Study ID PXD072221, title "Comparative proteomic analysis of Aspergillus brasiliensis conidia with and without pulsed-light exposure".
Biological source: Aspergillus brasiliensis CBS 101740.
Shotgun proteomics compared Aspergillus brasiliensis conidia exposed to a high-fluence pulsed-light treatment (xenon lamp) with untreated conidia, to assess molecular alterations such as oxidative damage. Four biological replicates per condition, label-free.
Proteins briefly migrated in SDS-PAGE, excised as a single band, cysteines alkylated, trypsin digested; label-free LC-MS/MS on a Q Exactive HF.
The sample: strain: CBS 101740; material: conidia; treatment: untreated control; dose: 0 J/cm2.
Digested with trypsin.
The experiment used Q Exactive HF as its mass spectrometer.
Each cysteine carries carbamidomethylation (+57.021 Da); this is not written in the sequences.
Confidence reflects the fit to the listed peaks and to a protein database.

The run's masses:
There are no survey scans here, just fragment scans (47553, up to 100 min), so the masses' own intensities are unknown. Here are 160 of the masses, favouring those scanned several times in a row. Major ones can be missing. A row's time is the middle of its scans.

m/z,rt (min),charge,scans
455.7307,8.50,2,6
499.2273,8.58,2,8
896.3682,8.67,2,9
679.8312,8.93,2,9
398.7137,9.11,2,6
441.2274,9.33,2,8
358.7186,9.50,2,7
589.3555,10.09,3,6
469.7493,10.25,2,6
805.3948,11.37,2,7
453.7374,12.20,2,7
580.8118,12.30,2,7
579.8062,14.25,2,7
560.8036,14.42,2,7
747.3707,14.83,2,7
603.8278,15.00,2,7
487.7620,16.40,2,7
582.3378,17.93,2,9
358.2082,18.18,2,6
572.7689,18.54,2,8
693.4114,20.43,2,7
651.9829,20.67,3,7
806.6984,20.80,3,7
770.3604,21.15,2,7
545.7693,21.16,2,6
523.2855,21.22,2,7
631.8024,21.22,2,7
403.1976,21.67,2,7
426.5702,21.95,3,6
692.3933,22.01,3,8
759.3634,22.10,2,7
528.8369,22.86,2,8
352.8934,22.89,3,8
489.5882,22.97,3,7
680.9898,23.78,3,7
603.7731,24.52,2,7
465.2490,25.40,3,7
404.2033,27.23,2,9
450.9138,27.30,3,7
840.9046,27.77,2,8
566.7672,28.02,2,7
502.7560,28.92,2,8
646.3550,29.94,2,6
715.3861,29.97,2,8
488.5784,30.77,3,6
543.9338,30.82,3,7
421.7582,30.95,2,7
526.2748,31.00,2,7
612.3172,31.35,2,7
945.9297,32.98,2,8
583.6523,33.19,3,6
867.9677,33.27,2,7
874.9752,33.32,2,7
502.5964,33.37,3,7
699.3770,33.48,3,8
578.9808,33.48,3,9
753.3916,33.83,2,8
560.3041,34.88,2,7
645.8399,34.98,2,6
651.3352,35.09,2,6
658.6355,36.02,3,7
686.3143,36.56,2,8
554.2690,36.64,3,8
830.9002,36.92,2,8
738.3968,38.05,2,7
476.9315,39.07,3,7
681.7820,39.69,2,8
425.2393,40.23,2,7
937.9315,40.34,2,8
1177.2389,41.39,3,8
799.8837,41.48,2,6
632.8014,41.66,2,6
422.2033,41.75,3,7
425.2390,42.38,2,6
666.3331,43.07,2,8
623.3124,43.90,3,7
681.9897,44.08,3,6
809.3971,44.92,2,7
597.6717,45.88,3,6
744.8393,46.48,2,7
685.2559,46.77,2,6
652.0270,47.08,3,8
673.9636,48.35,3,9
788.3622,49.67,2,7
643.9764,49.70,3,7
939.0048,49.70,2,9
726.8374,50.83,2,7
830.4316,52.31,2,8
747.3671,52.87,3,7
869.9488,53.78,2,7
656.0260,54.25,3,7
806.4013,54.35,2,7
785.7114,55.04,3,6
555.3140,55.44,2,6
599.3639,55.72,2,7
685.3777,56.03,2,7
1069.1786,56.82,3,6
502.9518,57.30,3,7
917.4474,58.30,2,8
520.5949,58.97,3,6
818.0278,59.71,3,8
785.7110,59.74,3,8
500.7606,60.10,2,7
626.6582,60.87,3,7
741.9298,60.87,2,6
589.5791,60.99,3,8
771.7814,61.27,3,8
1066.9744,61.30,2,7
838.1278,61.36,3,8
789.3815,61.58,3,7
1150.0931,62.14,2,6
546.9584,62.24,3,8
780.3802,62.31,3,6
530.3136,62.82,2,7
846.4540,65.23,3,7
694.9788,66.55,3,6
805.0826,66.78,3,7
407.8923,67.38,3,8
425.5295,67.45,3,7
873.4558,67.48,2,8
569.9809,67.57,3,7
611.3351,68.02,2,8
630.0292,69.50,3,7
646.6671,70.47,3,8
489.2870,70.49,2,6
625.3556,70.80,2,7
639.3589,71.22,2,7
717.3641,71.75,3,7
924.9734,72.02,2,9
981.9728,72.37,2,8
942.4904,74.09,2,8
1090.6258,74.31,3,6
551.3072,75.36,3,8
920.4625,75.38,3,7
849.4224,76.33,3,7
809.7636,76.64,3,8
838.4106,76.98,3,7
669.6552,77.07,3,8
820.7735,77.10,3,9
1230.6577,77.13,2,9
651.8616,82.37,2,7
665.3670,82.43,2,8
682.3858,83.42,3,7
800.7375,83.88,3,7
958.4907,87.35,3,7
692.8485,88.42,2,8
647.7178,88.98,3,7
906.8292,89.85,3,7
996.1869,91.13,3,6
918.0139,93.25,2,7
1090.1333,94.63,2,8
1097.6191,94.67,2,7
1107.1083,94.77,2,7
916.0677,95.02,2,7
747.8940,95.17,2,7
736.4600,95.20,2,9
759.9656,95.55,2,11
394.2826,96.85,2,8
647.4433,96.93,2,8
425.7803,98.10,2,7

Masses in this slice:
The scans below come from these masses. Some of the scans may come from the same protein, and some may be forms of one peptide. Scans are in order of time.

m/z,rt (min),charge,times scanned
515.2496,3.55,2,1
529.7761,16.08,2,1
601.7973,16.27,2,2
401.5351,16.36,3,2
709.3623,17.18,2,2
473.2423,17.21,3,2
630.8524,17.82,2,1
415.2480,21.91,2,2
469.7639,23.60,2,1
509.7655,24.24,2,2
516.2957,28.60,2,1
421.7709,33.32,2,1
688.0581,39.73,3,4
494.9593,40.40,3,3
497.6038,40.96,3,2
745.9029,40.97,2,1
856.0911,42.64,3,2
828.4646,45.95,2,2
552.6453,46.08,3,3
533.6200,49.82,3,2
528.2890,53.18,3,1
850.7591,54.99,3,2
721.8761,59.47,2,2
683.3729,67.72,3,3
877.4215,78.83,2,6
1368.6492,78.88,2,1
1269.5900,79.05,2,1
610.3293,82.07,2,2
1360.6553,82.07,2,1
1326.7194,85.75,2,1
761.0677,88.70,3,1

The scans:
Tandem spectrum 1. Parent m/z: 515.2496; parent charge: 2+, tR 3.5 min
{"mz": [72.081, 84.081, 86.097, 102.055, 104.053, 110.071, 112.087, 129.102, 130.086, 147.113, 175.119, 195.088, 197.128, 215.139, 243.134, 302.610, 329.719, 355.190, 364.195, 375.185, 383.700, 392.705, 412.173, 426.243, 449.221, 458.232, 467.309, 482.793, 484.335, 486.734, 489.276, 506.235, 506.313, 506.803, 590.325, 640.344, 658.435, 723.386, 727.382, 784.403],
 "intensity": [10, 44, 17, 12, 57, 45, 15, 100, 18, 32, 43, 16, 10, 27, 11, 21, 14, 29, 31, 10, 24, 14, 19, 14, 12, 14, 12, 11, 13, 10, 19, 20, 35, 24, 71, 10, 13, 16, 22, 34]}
Best match: GGMGHTNTVR, 99%
Protein: Pyruvate kinase (ASPBRDRAFT_29814, A0A1L9UMT3)
Peaks accounted for:
* 175.119 = y(1)
* 489.276 = y(4)
* 590.325 = y(5)
* 727.382 = y(6)
* 364.195 = y(6)++
* 784.403 = y(7)
* 392.705 = y(7)++
* 486.734 = y(9)++
* 355.190 = y(6)-H2O++
* 383.700 = y(7)-H2O++
* 449.221 = y(8)-H2O++
* 195.088 = internal-GH
* 72.081 = immonium V
* 104.053 = immonium M
* 110.071 = immonium H
* 112.087 = immonium R-NH3

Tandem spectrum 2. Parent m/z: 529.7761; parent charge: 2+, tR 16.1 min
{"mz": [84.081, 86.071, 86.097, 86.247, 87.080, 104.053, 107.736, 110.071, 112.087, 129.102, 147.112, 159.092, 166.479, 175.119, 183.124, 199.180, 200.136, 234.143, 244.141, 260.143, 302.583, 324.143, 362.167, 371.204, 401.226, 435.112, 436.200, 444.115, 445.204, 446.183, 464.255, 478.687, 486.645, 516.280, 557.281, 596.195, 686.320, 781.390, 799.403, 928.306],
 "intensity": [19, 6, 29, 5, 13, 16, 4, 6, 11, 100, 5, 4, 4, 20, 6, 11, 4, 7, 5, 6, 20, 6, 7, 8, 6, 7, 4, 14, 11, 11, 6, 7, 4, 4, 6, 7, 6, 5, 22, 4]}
Best match: MKLEWHSK, 99%
Protein: Pyruvate kinase (ASPBRDRAFT_29814, A0A1L9UMT3)
Peaks accounted for:
* 147.112 = y(1)
* 234.143 = y(2)
* 371.204 = y(3)
* 557.281 = y(4)
* 686.320 = y(5)
* 799.403 = y(6)
* 464.255 = y(7)++
* 260.143 = b(2)
* 129.102 = y(1)-H2O
* 781.390 = y(6)-H2O
* 84.081 = immonium K-NH3
* 86.097 = immonium L/I
* 104.053 = immonium M
* 110.071 = immonium H
* 159.092 = immonium W

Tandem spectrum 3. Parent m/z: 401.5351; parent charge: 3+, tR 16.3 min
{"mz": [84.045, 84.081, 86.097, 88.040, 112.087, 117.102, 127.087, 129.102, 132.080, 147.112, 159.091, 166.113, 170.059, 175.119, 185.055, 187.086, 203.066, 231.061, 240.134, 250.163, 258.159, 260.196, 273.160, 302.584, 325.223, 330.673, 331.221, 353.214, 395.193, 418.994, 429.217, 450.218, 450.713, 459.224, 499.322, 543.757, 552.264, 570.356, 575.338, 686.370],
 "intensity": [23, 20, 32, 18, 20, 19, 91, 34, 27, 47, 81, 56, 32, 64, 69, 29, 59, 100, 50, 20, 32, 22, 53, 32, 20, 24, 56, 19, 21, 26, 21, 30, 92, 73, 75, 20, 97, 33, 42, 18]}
Best match: VWQEDVDRR, 99%
Protein: Pyruvate kinase (ASPBRDRAFT_29814, A0A1L9UMT3)
Peaks accounted for:
* 175.119 = y(1)
* 331.221 = y(2)
* 166.113 = y(2)++
* 273.160 = y(4)++
* 330.673 = y(5)++
* 395.193 = y(6)++
* 459.224 = y(7)++
* 552.264 = y(8)++
* 429.217 = y(3)-NH3
* 450.218 = y(7)-H2O++
* 450.713 = y(7)-NH3++
* 258.159 = a(2)
* 84.045 = immonium E-H2O
* 88.040 = immonium D
* 112.087 = immonium R-NH3
* 159.091 = immonium W

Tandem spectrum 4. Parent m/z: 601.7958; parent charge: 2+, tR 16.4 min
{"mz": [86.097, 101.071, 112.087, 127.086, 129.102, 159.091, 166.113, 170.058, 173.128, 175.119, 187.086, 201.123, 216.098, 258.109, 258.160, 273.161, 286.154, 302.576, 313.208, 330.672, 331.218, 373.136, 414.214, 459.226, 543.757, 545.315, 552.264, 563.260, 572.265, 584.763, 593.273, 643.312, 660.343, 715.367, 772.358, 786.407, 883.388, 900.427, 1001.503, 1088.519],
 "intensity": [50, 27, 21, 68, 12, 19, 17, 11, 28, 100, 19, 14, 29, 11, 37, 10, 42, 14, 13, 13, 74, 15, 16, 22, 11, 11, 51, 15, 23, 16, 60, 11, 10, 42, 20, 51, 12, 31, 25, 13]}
The same neutral mass as scan 3, at another charge and at about the same time. Shared peaks include that scan's y(1), y(2), y(4)++, y(5)++, y(7)++ and y(8)++.
Best match: VWQEDVDRR, 90%
Protein: Pyruvate kinase (ASPBRDRAFT_29814, A0A1L9UMT3)
Peaks accounted for:
* 175.119 = y(1)
* 331.218 = y(2)
* 545.315 = y(4)
* 273.161 = y(4)++
* 660.343 = y(5)
* 330.672 = y(5)++
* 459.226 = y(7)++
* 552.264 = y(8)++
* 286.154 = b(2)
* 414.214 = b(3)
* 313.208 = y(2)-H2O
* 643.312 = y(5)-NH3
* 772.358 = y(6)-NH3
* 900.427 = y(7)-NH3
* 543.757 = y(8)-NH3++
* 258.160 = a(2)
* 258.109 = internal-QE
* 373.136 = internal-QED
* 101.071 = immonium Q
* 112.087 = immonium R-NH3
* 159.091 = immonium W

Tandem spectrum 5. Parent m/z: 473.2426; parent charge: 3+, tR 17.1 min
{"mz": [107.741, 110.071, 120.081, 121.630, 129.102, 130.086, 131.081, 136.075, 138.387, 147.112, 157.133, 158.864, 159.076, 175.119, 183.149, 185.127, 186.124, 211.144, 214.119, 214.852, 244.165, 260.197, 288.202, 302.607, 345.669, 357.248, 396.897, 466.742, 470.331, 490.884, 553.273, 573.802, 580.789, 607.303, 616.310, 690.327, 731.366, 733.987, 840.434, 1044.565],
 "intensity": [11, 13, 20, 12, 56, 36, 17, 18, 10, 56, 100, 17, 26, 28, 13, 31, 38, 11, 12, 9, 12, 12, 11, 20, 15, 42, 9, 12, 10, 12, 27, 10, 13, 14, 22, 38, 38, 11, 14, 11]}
Best match: TGNTTDDKDIPIK, 99%
Protein: Pyruvate kinase (ASPBRDRAFT_29814, A0A1L9UMT3)
Peaks accounted for:
* 147.112 = y(1)
* 260.197 = y(2)
* 357.248 = y(3)
* 470.331 = y(4)
* 159.076 = b(2)
* 129.102 = y(1)-H2O
* 130.086 = y(1)-NH3
* 131.081 = a(2)

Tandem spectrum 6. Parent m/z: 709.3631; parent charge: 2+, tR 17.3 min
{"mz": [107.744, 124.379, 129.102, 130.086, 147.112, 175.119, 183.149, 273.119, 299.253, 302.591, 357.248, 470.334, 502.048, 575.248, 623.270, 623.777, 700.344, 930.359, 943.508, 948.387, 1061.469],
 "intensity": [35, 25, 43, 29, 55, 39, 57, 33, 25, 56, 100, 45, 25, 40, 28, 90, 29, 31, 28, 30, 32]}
Same neutral mass as scan 5, at another charge and at about the same time. Shared peaks include scan 5's y(1), y(3) and y(4).
Best match: TGNTTDDKDIPIK, 90%
Protein: Pyruvate kinase (ASPBRDRAFT_29814, A0A1L9UMT3)
Peaks accounted for:
* 147.112 = y(1)
* 357.248 = y(3)
* 470.334 = y(4)
* 943.508 = y(8)
* 273.119 = b(3)
* 948.387 = b(9)
* 1061.469 = b(10)
* 129.102 = y(1)-H2O
* 130.086 = y(1)-NH3

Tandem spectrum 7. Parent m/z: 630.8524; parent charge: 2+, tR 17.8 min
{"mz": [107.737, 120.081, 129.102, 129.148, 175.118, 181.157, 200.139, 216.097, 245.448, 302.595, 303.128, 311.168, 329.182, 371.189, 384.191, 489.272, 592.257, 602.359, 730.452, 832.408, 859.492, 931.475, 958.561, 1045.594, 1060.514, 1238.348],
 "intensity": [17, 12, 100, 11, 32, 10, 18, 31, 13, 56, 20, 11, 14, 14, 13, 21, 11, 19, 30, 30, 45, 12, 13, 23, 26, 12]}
Best match: TNSVEKINSLR, 90%
Protein: Pyruvate kinase (ASPBRDRAFT_29814, A0A1L9UMT3)
Peaks accounted for:
* 175.118 = y(1)
* 489.272 = y(4)
* 602.359 = y(5)
* 730.452 = y(6)
* 859.492 = y(7)
* 958.561 = y(8)
* 1045.594 = y(9)
* 216.097 = b(2)
* 303.128 = b(3)

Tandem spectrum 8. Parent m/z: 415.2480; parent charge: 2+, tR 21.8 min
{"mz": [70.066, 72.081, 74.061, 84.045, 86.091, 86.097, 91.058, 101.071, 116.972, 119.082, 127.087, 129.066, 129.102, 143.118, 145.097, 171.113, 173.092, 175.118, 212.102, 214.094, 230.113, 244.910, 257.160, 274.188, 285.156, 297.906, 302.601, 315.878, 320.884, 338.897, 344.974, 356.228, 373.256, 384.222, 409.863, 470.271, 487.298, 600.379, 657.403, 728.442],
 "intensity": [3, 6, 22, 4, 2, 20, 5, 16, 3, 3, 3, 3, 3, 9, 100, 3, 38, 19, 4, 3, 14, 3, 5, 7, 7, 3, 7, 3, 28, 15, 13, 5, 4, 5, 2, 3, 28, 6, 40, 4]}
Best match: TAGLNVVR, 99%
Protein: Pyruvate kinase (ASPBRDRAFT_29814, A0A1L9UMT3)
Peaks accounted for:
* 175.118 = y(1)
* 274.188 = y(2)
* 373.256 = y(3)
* 487.298 = y(4)
* 600.379 = y(5)
* 657.403 = y(6)
* 728.442 = y(7)
* 173.092 = b(2)
* 230.113 = b(3)
* 257.160 = y(2)-NH3
* 356.228 = y(3)-NH3
* 470.271 = y(4)-NH3
* 212.102 = b(3)-H2O
* 74.061 = a(1)
* 145.097 = a(2)
* 101.071 = internal-AG-CO
* 129.066 = internal-AG
* 143.118 = internal-GL-CO
* 171.113 = internal-GL
* 285.156 = internal-GLN
* 384.222 = internal-GLNV
* 72.081 = immonium V
* 86.097 = immonium L/I

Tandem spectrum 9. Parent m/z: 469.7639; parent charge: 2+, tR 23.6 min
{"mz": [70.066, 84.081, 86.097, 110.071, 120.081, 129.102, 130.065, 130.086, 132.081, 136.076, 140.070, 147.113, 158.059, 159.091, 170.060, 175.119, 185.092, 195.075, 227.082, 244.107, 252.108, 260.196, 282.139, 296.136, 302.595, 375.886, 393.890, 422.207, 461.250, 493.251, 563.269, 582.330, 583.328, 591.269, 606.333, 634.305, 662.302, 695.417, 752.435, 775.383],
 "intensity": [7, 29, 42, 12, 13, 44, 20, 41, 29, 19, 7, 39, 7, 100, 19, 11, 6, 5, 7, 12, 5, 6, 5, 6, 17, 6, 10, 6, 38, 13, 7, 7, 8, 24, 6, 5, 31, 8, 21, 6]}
Best match: WGINHALK, 99%
Protein: Pyruvate kinase (ASPBRDRAFT_29814, A0A1L9UMT3)
Peaks accounted for:
* 147.113 = y(1)
* 260.196 = y(2)
* 582.330 = y(5)
* 695.417 = y(6)
* 752.435 = y(7)
* 244.107 = b(2)
* 129.102 = y(1)-H2O
* 130.086 = y(1)-NH3
* 591.269 = b(5)-NH3
* 296.136 = b(5)-NH3++
* 662.302 = b(6)-NH3
* 775.383 = b(7)-NH3
* 461.250 = precursor-NH3++
* 252.108 = internal-NH
* 84.081 = immonium K-NH3
* 86.097 = immonium L/I
* 110.071 = immonium H
* 159.091 = immonium W

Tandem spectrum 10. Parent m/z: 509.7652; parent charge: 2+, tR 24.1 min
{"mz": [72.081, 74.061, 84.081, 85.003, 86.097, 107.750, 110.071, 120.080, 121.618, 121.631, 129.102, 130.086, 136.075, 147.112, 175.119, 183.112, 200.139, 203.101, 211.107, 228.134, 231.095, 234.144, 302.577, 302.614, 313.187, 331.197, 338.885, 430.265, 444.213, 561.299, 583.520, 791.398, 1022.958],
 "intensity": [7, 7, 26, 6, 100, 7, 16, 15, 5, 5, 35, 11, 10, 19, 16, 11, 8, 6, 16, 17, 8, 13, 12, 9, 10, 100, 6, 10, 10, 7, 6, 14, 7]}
Best match: LNTEMVPSK, 99%
Protein: Pyruvate kinase (ASPBRDRAFT_29814, A0A1L9UMT3)
Peaks accounted for:
* 147.112 = y(1)
* 234.144 = y(2)
* 331.197 = y(3)
* 430.265 = y(4)
* 561.299 = y(5)
* 791.398 = y(7)
* 228.134 = b(2)
* 129.102 = y(1)-H2O
* 130.086 = y(1)-NH3
* 313.187 = y(3)-H2O
* 444.213 = y(8)-H2O++
* 211.107 = b(2)-NH3
* 200.139 = a(2)
* 72.081 = immonium V
* 74.061 = immonium T
* 84.081 = immonium K-NH3
* 86.097 = immonium L/I

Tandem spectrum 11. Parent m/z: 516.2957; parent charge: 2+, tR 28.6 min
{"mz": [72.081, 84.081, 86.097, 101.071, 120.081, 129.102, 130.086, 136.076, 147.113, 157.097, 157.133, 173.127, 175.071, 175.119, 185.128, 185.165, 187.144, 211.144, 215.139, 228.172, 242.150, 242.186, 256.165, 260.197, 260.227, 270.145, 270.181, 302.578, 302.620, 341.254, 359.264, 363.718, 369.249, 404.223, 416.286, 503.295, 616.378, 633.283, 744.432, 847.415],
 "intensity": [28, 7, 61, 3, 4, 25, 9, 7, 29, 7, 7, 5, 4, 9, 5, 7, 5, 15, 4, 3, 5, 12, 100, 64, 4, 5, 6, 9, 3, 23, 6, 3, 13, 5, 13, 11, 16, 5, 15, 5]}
Best match: SSIQLVQTR, 99%
Protein: glutamate-5-semialdehyde dehydrogenase (ASPBRDRAFT_135571, A0A1L9U755)
Peaks accounted for:
* 175.119 = y(1)
* 404.223 = y(3)
* 503.295 = y(4)
* 616.378 = y(5)
* 744.432 = y(6)
* 175.071 = b(2)
* 363.718 = y(6)-H2O++
* 270.145 = b(3)-H2O
* 72.081 = immonium V
* 86.097 = immonium L/I
* 101.071 = immonium Q

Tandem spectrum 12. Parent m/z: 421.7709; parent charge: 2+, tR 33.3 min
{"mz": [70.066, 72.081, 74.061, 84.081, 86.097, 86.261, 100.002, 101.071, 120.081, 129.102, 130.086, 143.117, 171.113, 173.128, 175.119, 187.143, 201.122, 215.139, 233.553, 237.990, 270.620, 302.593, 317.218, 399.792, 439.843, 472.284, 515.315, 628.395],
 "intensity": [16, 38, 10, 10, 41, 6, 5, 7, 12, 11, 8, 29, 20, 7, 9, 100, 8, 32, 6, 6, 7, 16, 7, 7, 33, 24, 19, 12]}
Best match: TILPTVAK, 90%
Protein: glutamate-5-semialdehyde dehydrogenase (ASPBRDRAFT_135571, A0A1L9U755)
Peaks accounted for:
* 317.218 = y(3)
* 515.315 = y(5)
* 628.395 = y(6)
* 215.139 = b(2)
* 129.102 = y(1)-H2O
* 130.086 = y(1)-NH3
* 201.122 = y(2)-NH3
* 74.061 = a(1)
* 187.143 = a(2)
* 143.117 = internal-VA-CO
* 171.113 = internal-VA
* 70.066 = immonium P
* 72.081 = immonium V
* 84.081 = immonium K-NH3
* 86.097 = immonium L/I

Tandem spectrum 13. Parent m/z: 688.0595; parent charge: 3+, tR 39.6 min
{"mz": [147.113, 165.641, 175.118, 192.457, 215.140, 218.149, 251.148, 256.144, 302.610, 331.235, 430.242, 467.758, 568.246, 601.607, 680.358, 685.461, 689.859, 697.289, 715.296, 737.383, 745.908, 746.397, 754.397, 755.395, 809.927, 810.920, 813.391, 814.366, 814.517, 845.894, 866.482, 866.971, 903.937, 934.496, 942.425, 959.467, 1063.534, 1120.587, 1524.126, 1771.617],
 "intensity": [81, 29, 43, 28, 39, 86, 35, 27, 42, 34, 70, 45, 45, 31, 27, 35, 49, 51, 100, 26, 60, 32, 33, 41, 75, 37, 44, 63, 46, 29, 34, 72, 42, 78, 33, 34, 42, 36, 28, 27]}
Best match: HIREVLGEEGKEIQIIAK, 99%
Protein: Pyruvate kinase (ASPBRDRAFT_29814, A0A1L9UMT3)
Peaks accounted for:
* 147.113 = y(1)
* 218.149 = y(2)
* 331.235 = y(3)
* 685.461 = y(6)
* 814.517 = y(7)
* 251.148 = b(2)
* 934.496 = b(8)
* 467.758 = b(8)++
* 1063.534 = b(9)
* 1120.587 = b(10)
* 745.908 = b(13)++
* 809.927 = b(14)++
* 866.482 = b(15)++
* 680.358 = b(12)-H2O++
* 737.383 = b(13)-NH3++

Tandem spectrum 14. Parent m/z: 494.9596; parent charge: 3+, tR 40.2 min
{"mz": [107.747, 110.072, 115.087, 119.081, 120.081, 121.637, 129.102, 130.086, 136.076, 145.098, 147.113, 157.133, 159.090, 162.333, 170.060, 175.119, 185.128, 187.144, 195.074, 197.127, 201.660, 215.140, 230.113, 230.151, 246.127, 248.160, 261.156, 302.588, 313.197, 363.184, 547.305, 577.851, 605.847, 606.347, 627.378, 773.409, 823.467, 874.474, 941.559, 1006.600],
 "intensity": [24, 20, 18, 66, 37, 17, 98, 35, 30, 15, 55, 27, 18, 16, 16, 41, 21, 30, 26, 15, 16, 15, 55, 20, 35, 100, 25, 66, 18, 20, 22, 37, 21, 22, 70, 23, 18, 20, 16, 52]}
Best match: TQVGRPLAIALDTK, 99%
Protein: Pyruvate kinase (ASPBRDRAFT_29814, A0A1L9UMT3)
Peaks accounted for:
* 147.113 = y(1)
* 248.160 = y(2)
* 363.184 = y(3)
* 547.305 = y(5)
* 941.559 = y(9)
* 577.851 = y(11)++
* 627.378 = y(12)++
* 230.113 = b(2)
* 823.467 = b(8)
* 129.102 = y(1)-H2O
* 130.086 = y(1)-NH3
* 230.151 = y(2)-H2O
* 313.197 = internal-VGR

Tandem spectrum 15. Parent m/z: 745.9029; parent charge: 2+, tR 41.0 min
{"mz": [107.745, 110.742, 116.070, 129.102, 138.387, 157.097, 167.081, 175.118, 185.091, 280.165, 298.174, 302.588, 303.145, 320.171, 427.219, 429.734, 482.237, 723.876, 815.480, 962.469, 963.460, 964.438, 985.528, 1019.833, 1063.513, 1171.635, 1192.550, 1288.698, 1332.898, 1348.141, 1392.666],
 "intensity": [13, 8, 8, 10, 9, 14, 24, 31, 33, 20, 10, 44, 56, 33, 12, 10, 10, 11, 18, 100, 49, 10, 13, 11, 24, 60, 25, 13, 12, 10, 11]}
Best match: YRPVCPIVMVTR, 90%
Protein: Pyruvate kinase (ASPBRDRAFT_29814, A0A1L9UMT3)
Peaks accounted for:
* 175.118 = y(1)
* 815.480 = y(7)
* 1171.635 = y(10)
* 320.171 = b(2)
* 985.528 = b(8)
* 303.145 = b(2)-NH3

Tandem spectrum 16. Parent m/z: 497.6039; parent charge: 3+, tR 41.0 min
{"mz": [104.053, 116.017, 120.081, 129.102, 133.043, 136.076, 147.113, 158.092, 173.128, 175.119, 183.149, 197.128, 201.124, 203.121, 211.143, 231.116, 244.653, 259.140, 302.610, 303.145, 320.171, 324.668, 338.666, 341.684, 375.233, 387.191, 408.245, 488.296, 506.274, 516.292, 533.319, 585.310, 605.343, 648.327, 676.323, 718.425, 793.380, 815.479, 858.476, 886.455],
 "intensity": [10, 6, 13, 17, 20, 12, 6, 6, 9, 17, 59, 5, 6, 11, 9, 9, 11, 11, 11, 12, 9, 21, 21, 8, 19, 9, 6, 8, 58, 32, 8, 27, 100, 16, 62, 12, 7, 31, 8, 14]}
Same neutral mass as scan 15, in a different charge state and at about the same time. Recurring here: scan 15's b(2), y(1) and y(7).
Best match: YRPVCPIVMVTR, 99%
Protein: Pyruvate kinase (ASPBRDRAFT_29814, A0A1L9UMT3)
Peaks accounted for:
* 175.119 = y(1)
* 375.233 = y(3)
* 506.274 = y(4)
* 605.343 = y(5)
* 718.425 = y(6)
* 815.479 = y(7)
* 408.245 = y(7)++
* 320.171 = b(2)
* 516.292 = b(4)
* 676.323 = b(5)
* 338.666 = b(5)++
* 387.191 = b(6)++
* 886.455 = b(7)
* 158.092 = y(1)-NH3
* 259.140 = y(2)-NH3
* 303.145 = b(2)-NH3
* 488.296 = a(4)
* 648.327 = a(5)
* 173.128 = internal-VT-CO
* 183.149 = internal-PI-CO
* 197.128 = internal-PV
* 201.124 = internal-VT
* 203.121 = internal-VM-CO
* 211.143 = internal-PI
* 231.116 = internal-VM
* 104.053 = immonium M
* 133.043 = immonium C(cam)
* 136.076 = immonium Y

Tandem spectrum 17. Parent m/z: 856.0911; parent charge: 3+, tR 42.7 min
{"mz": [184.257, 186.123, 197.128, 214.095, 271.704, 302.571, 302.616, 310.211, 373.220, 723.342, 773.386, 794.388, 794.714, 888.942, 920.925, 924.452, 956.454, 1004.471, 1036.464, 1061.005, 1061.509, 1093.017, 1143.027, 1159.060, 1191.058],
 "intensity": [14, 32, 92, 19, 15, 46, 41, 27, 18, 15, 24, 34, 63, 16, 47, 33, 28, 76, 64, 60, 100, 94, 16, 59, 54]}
Best match: GKPVICATQM[+15.9949]LESMTYNPRPTR, 50% / GKPVICATQMLESM[+15.9949]TYNPRPTR, 40%
Protein: Pyruvate kinase (ASPBRDRAFT_29814, A0A1L9UMT3)
Peaks accounted for (best match):
* 373.220 = y(3)
* 920.925 = y(15)++
* 956.454 = y(16)++
* 1036.464 = y(17)++
* 1093.017 = y(18)++
* 1191.058 = y(20)++
* 186.123 = b(2)
* 924.452 = y(16)-CH4SO++
* 1004.471 = y(17)-CH4SO++
* 1061.005 = y(18)-CH4SO++
* 310.211 = internal-PVI
* 1061.509 = y(18)-CH4SO++ isotope

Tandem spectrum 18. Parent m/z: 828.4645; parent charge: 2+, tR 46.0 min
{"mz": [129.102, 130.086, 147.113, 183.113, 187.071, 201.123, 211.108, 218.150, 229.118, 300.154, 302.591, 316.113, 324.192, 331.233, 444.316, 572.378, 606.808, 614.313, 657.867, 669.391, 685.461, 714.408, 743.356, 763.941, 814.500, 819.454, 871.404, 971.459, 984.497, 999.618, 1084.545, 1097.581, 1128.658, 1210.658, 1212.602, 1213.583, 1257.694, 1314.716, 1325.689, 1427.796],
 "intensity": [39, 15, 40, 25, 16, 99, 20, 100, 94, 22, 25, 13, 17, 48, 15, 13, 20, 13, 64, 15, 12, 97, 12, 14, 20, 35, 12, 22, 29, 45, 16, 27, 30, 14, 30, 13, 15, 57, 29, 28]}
Relative to scan 13, this peptide measures about 406.24 Da lighter. The peaks in common include scan 13's y(1), y(2), y(3), y(6) and y(7). Moved by the same mass, divided by the ion's charge: that scan's b(14)++ to 606.808 (b(11)++ here).
Best match: EVLGEEGKEIQIIAK, 99%
Protein: Pyruvate kinase (ASPBRDRAFT_29814, A0A1L9UMT3)
Peaks accounted for:
* 147.113 = y(1)
* 218.150 = y(2)
* 331.233 = y(3)
* 444.316 = y(4)
* 572.378 = y(5)
* 685.461 = y(6)
* 814.500 = y(7)
* 999.618 = y(9)
* 1128.658 = y(10)
* 1257.694 = y(11)
* 1314.716 = y(12)
* 657.867 = y(12)++
* 1427.796 = y(13)
* 714.408 = y(13)++
* 763.941 = y(14)++
* 229.118 = b(2)
* 971.459 = b(9)
* 1084.545 = b(10)
* 1212.602 = b(11)
* 606.808 = b(11)++
* 1325.689 = b(12)
* 129.102 = y(1)-H2O
* 130.086 = y(1)-NH3
* 211.108 = b(2)-H2O
* 324.192 = b(3)-H2O
* 201.123 = a(2)
* 819.454 = precursor-H2O++
* 187.071 = internal-GE
* 300.154 = internal-LGE
* 316.113 = internal-GEE

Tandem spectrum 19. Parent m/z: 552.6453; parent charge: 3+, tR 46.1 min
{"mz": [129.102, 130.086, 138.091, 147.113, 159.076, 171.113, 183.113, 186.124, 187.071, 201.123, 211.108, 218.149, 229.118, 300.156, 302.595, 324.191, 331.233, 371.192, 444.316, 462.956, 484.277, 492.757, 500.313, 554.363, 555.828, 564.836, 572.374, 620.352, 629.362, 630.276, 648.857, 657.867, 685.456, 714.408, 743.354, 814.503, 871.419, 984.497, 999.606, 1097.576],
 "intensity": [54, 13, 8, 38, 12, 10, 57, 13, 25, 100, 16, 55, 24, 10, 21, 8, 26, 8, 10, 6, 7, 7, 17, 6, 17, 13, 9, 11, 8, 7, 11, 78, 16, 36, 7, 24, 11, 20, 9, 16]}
Same neutral mass as scan 18, at another charge and at about the same time. Recurring here: scan 18's y(2), y(3), y(4), y(5), y(6), y(7), y(12)++ and y(13)++.
Best match: EVLGEEGKEIQIIAK, 99%
Protein: Pyruvate kinase (ASPBRDRAFT_29814, A0A1L9UMT3)
Peaks accounted for:
* 147.113 = y(1)
* 218.149 = y(2)
* 331.233 = y(3)
* 444.316 = y(4)
* 572.374 = y(5)
* 685.456 = y(6)
* 814.503 = y(7)
* 500.313 = y(9)++
* 564.836 = y(10)++
* 629.362 = y(11)++
* 657.867 = y(12)++
* 714.408 = y(13)++
* 229.118 = b(2)
* 129.102 = y(1)-H2O
* 130.086 = y(1)-NH3
* 555.828 = y(10)-H2O++
* 620.352 = y(11)-H2O++
* 648.857 = y(12)-H2O++
* 211.108 = b(2)-H2O
* 324.191 = b(3)-H2O
* 201.123 = a(2)
* 159.076 = internal-GE-CO
* 171.113 = internal-LG
* 186.124 = internal-GK
* 187.071 = internal-GE
* 300.156 = internal-LGE
* 371.192 = internal-EIQ
* 484.277 = internal-EIQI

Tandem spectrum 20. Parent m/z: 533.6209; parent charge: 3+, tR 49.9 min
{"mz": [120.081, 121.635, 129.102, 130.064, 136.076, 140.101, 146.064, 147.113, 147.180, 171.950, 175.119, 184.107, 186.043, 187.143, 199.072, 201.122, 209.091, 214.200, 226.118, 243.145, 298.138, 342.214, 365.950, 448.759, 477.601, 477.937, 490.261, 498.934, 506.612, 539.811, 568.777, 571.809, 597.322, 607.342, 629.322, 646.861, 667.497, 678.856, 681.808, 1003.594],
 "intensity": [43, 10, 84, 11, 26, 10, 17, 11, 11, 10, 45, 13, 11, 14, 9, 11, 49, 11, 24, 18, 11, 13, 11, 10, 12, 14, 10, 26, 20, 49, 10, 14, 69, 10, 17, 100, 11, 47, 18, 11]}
Best match: NKVDM[+15.9949]VFASFIRR, 90%
Protein: Pyruvate kinase (ASPBRDRAFT_29814, A0A1L9UMT3)
Peaks accounted for:
* 175.119 = y(1)
* 448.759 = y(7)++
* 571.809 = y(9)++
* 629.322 = y(10)++
* 678.856 = y(11)++
* 243.145 = b(2)
* 342.214 = b(3)
* 539.811 = y(9)-CH4SO++
* 597.322 = y(10)-CH4SO++
* 646.861 = y(11)-CH4SO++
* 226.118 = b(2)-NH3
* 120.081 = immonium F

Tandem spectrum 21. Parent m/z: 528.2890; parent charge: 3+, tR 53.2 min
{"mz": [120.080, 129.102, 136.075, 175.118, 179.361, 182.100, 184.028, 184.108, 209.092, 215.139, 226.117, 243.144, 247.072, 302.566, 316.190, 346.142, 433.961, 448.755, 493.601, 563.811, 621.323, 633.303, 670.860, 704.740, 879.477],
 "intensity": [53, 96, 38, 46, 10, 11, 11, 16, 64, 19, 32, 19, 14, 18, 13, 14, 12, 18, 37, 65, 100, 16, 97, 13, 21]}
Compared with scan 20, the neutral mass is about 16.00 Da lighter. Shared peaks include that scan's b(2), y(1) and y(7)++. Shifted by that mass, divided by the ion's charge: that scan's y(9)++ to 563.811, y(10)++ to 621.323, y(11)++ to 670.860.
Best match: NKVDMVFASFIRR, 90%
Protein: Pyruvate kinase (ASPBRDRAFT_29814, A0A1L9UMT3)
Peaks accounted for:
* 175.118 = y(1)
* 448.755 = y(7)++
* 563.811 = y(9)++
* 621.323 = y(10)++
* 670.860 = y(11)++
* 243.144 = b(2)
* 879.477 = y(7)-NH3
* 226.117 = b(2)-NH3
* 247.072 = internal-DM
* 346.142 = internal-VDM
* 120.080 = immonium F

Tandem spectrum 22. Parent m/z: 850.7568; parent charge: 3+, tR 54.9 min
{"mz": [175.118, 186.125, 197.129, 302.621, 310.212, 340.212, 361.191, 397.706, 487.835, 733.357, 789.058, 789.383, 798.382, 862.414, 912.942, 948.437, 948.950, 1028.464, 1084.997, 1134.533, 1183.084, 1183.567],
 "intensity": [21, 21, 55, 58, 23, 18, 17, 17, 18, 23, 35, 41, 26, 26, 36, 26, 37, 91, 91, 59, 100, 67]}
Best match: GKPVICATQMLESMTYNPRPTR, 90%
Protein: Pyruvate kinase (ASPBRDRAFT_29814, A0A1L9UMT3)
Peaks accounted for:
* 175.118 = y(1)
* 798.382 = y(13)++
* 862.414 = y(14)++
* 912.942 = y(15)++
* 1028.464 = y(17)++
* 1084.997 = y(18)++
* 1134.533 = y(19)++
* 1183.084 = y(20)++
* 186.125 = b(2)
* 789.383 = y(13)-H2O++
* 197.129 = internal-PV
* 310.212 = internal-PVI

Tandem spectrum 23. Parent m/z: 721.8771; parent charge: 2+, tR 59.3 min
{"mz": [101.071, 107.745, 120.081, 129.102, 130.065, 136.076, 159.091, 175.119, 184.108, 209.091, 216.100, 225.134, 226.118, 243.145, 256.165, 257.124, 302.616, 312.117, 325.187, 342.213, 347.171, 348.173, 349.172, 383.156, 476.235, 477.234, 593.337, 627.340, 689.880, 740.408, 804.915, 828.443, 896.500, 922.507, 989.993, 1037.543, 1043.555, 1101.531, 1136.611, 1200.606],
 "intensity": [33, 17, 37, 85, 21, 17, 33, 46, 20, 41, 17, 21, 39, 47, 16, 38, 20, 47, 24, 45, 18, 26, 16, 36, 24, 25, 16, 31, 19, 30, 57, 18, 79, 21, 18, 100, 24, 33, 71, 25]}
Against scan 20, this peptide measures about 156.10 Da lighter. Recurring here: that scan's b(2), b(3) and y(1).
Best match: NKVDM[+15.9949]VFASFIR, 90%
Protein: Pyruvate kinase (ASPBRDRAFT_29814, A0A1L9UMT3)
Peaks accounted for:
* 175.119 = y(1)
* 593.337 = y(5)
* 740.408 = y(6)
* 1101.531 = y(9)
* 1200.606 = y(10)
* 243.145 = b(2)
* 342.213 = b(3)
* 922.507 = y(8)-CH4SO
* 1037.543 = y(9)-CH4SO
* 1136.611 = y(10)-CH4SO
* 225.134 = b(2)-H2O
* 226.118 = b(2)-NH3
* 325.187 = b(3)-NH3
* 689.880 = precursor-CH4SO++
* 120.081 = immonium F

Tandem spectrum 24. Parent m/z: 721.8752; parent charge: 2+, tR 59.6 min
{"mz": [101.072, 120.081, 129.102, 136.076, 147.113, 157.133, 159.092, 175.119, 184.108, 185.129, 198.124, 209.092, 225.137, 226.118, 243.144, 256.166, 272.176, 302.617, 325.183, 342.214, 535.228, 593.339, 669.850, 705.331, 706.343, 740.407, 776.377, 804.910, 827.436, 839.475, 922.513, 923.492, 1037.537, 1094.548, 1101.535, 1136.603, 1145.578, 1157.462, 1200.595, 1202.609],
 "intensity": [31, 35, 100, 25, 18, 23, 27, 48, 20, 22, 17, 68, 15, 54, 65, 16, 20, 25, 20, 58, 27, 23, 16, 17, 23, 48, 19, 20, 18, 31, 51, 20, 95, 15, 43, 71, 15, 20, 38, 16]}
The same precursor as scan 23 and at about the same time. Recurring here: that scan's b(2), b(3), y(1), y(5), y(6), y(9) and y(10).
Best match: NKVDM[+15.9949]VFASFIR, 99%
Protein: Pyruvate kinase (ASPBRDRAFT_29814, A0A1L9UMT3)
Peaks accounted for:
* 175.119 = y(1)
* 593.339 = y(5)
* 740.407 = y(6)
* 839.475 = y(7)
* 1101.535 = y(9)
* 1200.595 = y(10)
* 243.144 = b(2)
* 342.214 = b(3)
* 922.513 = y(8)-CH4SO
* 1037.537 = y(9)-CH4SO
* 1136.603 = y(10)-CH4SO
* 225.137 = b(2)-H2O
* 226.118 = b(2)-NH3
* 325.183 = b(3)-NH3
* 120.081 = immonium F

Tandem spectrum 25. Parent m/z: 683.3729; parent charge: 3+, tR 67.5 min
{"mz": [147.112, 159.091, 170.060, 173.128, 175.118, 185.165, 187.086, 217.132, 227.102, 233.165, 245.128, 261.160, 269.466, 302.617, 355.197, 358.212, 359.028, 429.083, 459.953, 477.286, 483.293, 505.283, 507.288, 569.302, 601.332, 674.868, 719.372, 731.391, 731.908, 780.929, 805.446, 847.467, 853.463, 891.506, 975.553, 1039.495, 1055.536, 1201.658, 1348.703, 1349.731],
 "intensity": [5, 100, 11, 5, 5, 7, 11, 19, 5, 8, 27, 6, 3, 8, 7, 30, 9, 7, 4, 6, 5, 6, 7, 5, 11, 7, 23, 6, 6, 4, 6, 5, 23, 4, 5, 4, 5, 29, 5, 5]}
Best match: GVWPFLFPEKKPDFNVK, 90%
Protein: Pyruvate kinase (ASPBRDRAFT_29814, A0A1L9UMT3)
Peaks accounted for:
* 147.112 = y(1)
* 507.288 = y(4)
* 719.372 = y(6)
* 847.467 = y(7)
* 975.553 = y(8)
* 1348.703 = y(11)
* 674.868 = y(11)++
* 853.463 = y(14)++
* 1201.658 = b(10)
* 601.332 = b(10)++
* 1055.536 = b(9)-H2O
* 217.132 = internal-PF-CO
* 227.102 = internal-PE
* 233.165 = internal-FL-CO
* 245.128 = internal-PF
* 261.160 = internal-FL
* 355.197 = internal-PEK
* 358.212 = internal-PFL
* 483.293 = internal-PEKK
* 505.283 = internal-PFLF
* 159.091 = immonium W

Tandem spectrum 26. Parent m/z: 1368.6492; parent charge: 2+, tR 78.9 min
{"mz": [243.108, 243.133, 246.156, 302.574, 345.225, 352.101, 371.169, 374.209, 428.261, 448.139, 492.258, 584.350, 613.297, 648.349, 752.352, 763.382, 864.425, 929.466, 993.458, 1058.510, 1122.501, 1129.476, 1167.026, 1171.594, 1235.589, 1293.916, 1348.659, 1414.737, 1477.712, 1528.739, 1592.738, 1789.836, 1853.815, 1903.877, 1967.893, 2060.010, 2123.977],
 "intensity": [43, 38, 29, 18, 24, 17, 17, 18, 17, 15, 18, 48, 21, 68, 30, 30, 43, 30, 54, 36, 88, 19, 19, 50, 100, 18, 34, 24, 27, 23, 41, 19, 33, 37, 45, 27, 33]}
Best match: IENQQGVNNFDEILEETDGVM[+15.9949]VAR, 99%
Protein: Pyruvate kinase (ASPBRDRAFT_29814, A0A1L9UMT3)
Peaks accounted for:
* 246.156 = y(2)
* 345.225 = y(3)
* 492.258 = y(4)
* 648.349 = y(6)
* 763.382 = y(7)
* 864.425 = y(8)
* 993.458 = y(9)
* 1122.501 = y(10)
* 1235.589 = y(11)
* 1348.659 = y(12)
* 1477.712 = y(13)
* 1592.738 = y(14)
* 1967.893 = y(17)
* 2123.977 = y(19)
* 243.133 = b(2)
* 613.297 = b(5)
* 428.261 = y(4)-CH4SO
* 584.350 = y(6)-CH4SO
* 929.466 = y(9)-CH4SO
* 1058.510 = y(10)-CH4SO
* 1171.594 = y(11)-CH4SO
* 1528.739 = y(14)-CH4SO
* 752.352 = b(7)-NH3
* 243.108 = internal-NQ

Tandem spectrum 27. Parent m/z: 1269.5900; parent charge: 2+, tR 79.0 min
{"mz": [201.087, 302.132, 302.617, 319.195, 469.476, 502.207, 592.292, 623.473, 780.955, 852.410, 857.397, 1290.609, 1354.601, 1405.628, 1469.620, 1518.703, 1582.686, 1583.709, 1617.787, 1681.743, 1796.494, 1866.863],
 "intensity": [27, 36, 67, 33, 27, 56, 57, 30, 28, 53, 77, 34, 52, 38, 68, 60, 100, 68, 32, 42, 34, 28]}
Best match: AEVSDVANAVLDGADCVM[+15.9949]LSGETAK, 90%
Protein: Pyruvate kinase (ASPBRDRAFT_29814, A0A1L9UMT3)
Peaks accounted for:
* 319.195 = y(3)
* 592.292 = y(6)
* 852.410 = y(8)
* 1354.601 = y(13)
* 1469.620 = y(14)
* 1582.686 = y(15)
* 1866.863 = y(18)
* 201.087 = b(2)
* 502.207 = b(5)
* 857.397 = b(9)
* 1405.628 = y(14)-CH4SO
* 1518.703 = y(15)-CH4SO
* 302.132 = internal-VSD

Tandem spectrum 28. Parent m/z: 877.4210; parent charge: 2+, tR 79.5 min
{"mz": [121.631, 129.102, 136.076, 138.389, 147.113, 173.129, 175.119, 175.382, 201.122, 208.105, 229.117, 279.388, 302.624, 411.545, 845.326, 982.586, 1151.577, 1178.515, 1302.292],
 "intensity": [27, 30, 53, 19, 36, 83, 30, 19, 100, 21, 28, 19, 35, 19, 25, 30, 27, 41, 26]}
Best match: unassigned

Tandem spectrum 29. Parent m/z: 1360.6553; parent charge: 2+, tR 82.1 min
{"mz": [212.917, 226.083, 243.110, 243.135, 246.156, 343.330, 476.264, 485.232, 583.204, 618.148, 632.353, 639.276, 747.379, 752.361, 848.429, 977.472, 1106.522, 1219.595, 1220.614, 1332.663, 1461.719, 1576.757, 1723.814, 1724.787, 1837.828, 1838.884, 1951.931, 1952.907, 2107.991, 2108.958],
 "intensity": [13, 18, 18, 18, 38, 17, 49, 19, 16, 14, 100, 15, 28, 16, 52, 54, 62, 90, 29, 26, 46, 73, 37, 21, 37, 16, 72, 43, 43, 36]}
Relative to scan 26, the neutral mass is about 15.99 Da lighter. The peaks in common include that scan's b(2) and y(2). Shifted by that mass: scan 26's y(4) to 476.264, y(6) to 632.353, y(7) to 747.379, y(8) to 848.429, y(9) to 977.472.
Best match: IENQQGVNNFDEILEETDGVMVAR, 90%
Protein: Pyruvate kinase (ASPBRDRAFT_29814, A0A1L9UMT3)
Peaks accounted for:
* 246.156 = y(2)
* 476.264 = y(4)
* 632.353 = y(6)
* 747.379 = y(7)
* 848.429 = y(8)
* 977.472 = y(9)
* 1106.522 = y(10)
* 1219.595 = y(11)
* 1332.663 = y(12)
* 1461.719 = y(13)
* 1576.757 = y(14)
* 1723.814 = y(15)
* 1837.828 = y(16)
* 1951.931 = y(17)
* 2107.991 = y(19)
* 243.135 = b(2)
* 485.232 = b(4)
* 752.361 = b(7)-NH3
* 243.110 = internal-NQ

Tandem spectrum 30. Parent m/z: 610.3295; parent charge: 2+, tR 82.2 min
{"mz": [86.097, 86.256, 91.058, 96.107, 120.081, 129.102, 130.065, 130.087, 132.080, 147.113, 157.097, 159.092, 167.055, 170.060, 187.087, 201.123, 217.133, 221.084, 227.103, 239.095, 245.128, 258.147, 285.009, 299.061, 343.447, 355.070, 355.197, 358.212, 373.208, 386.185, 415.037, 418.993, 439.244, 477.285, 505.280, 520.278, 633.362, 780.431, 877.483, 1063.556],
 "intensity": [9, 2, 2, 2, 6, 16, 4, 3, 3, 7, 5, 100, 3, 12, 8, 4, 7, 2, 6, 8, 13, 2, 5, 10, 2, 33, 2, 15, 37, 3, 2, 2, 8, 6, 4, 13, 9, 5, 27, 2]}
Best match: GVWPFLFPEK, 99%
Protein: Pyruvate kinase (ASPBRDRAFT_29814, A0A1L9UMT3)
Peaks accounted for:
* 147.113 = y(1)
* 373.208 = y(3)
* 520.278 = y(4)
* 633.362 = y(5)
* 780.431 = y(6)
* 877.483 = y(7)
* 439.244 = y(7)++
* 1063.556 = y(8)
* 157.097 = b(2)
* 130.087 = y(1)-NH3
* 258.147 = y(2)-H2O
* 355.197 = y(3)-H2O
* 129.102 = a(2)
* 217.133 = internal-PF-CO
* 227.103 = internal-PE
* 245.128 = internal-PF
* 358.212 = internal-PFL
* 505.280 = internal-PFLF
* 86.097 = immonium L/I
* 120.081 = immonium F
* 159.092 = immonium W

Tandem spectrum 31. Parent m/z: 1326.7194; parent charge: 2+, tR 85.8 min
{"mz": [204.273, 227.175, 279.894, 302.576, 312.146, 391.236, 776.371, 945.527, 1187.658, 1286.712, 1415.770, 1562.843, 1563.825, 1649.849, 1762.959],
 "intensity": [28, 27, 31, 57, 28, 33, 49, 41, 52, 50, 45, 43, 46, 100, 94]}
Best match: LIYVDDGILSFEVLEVVDDKTIR isolated at M+1, 90%
Protein: Pyruvate kinase (ASPBRDRAFT_29814, A0A1L9UMT3)
Peaks accounted for:
* 945.527 = y(8)
* 1187.658 = y(10)
* 1286.712 = y(11)
* 1415.770 = y(12)
* 1562.843 = y(13)
* 1649.849 = y(14)
* 1762.959 = y(15)
* 227.175 = b(2)
* 776.371 = b(7)

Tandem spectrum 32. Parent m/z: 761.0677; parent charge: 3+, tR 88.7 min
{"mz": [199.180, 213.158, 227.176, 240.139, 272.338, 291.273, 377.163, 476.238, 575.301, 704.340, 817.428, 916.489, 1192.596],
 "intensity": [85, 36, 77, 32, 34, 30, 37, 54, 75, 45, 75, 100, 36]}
Best match: LIYVDDGILSFEVLEVVDDK, 90%
Protein: Pyruvate kinase (ASPBRDRAFT_29814, A0A1L9UMT3)
Peaks accounted for:
* 377.163 = y(3)
* 476.238 = y(4)
* 575.301 = y(5)
* 704.340 = y(6)
* 817.428 = y(7)
* 916.489 = y(8)
* 1192.596 = y(10)
* 227.176 = b(2)
* 199.180 = a(2)
* 213.158 = internal-VL

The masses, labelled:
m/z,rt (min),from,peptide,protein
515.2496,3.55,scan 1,GGMGHTNTVR,Pyruvate kinase (A0A1L9UMT3)
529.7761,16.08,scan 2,MKLEWHSK,Pyruvate kinase (A0A1L9UMT3)
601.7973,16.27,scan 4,VWQEDVDRR,Pyruvate kinase (A0A1L9UMT3)
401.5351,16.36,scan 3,VWQEDVDRR,Pyruvate kinase (A0A1L9UMT3)
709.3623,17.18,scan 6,TGNTTDDKDIPIK,Pyruvate kinase (A0A1L9UMT3)
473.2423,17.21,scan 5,TGNTTDDKDIPIK,Pyruvate kinase (A0A1L9UMT3)
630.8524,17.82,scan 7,TNSVEKINSLR,Pyruvate kinase (A0A1L9UMT3)
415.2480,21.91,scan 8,TAGLNVVR,Pyruvate kinase (A0A1L9UMT3)
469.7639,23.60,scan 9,WGINHALK,Pyruvate kinase (A0A1L9UMT3)
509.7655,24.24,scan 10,LNTEMVPSK,Pyruvate kinase (A0A1L9UMT3)
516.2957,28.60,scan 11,SSIQLVQTR,glutamate-5-semialdehyde dehydrogenase (A0A1L9U755)
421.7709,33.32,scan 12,TILPTVAK,glutamate-5-semialdehyde dehydrogenase (A0A1L9U755)
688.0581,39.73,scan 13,HIREVLGEEGKEIQIIAK,Pyruvate kinase (A0A1L9UMT3)
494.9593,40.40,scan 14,TQVGRPLAIALDTK,Pyruvate kinase (A0A1L9UMT3)
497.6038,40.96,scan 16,YRPVCPIVMVTR,Pyruvate kinase (A0A1L9UMT3)
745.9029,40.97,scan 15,YRPVCPIVMVTR,Pyruvate kinase (A0A1L9UMT3)
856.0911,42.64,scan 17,GKPVICATQM[+15.9949]LESMTYNPRPTR (site uncertain),Pyruvate kinase (A0A1L9UMT3)
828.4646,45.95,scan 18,EVLGEEGKEIQIIAK,Pyruvate kinase (A0A1L9UMT3)
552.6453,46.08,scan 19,EVLGEEGKEIQIIAK,Pyruvate kinase (A0A1L9UMT3)
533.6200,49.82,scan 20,NKVDM[+15.9949]VFASFIRR,Pyruvate kinase (A0A1L9UMT3)
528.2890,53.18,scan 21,NKVDMVFASFIRR,Pyruvate kinase (A0A1L9UMT3)
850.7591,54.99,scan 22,GKPVICATQMLESMTYNPRPTR,Pyruvate kinase (A0A1L9UMT3)
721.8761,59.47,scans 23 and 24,NKVDM[+15.9949]VFASFIR,Pyruvate kinase (A0A1L9UMT3)
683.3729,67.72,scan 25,GVWPFLFPEKKPDFNVK,Pyruvate kinase (A0A1L9UMT3)
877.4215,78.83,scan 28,no label,-
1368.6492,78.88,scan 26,IENQQGVNNFDEILEETDGVM[+15.9949]VAR,Pyruvate kinase (A0A1L9UMT3)
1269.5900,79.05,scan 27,AEVSDVANAVLDGADCVM[+15.9949]LSGETAK,Pyruvate kinase (A0A1L9UMT3)
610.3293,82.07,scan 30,GVWPFLFPEK,Pyruvate kinase (A0A1L9UMT3)
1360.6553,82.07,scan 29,IENQQGVNNFDEILEETDGVMVAR,Pyruvate kinase (A0A1L9UMT3)
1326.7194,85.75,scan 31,LIYVDDGILSFEVLEVVDDKTIR isolated at M+1,Pyruvate kinase (A0A1L9UMT3)
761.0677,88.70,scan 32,LIYVDDGILSFEVLEVVDDK,Pyruvate kinase (A0A1L9UMT3)

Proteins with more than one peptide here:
- Scans 1, 2, 3, 4, 5, 6, 7, 8, 9, 10, 13, 14, 15, 16, 17, 18, 19, 20, 21, 22, 23, 24, 25, 26, 27, 29, 30, 31 and 32: 21 peptides of Pyruvate kinase (ASPBRDRAFT_29814, A0A1L9UMT3). These scans cover residues 14-30, 45-63, 87-100, 106-118, 156-178, 219-231, 237-278, 305-351, 428-439, 452-477, 480-487 and 505-514 of its 526 residues.
- Scans 11 and 12: 2 peptides of glutamate-5-semialdehyde dehydrogenase (ASPBRDRAFT_135571, A0A1L9U755). These scans cover residues 182-190 and 277-284 of its 455 residues.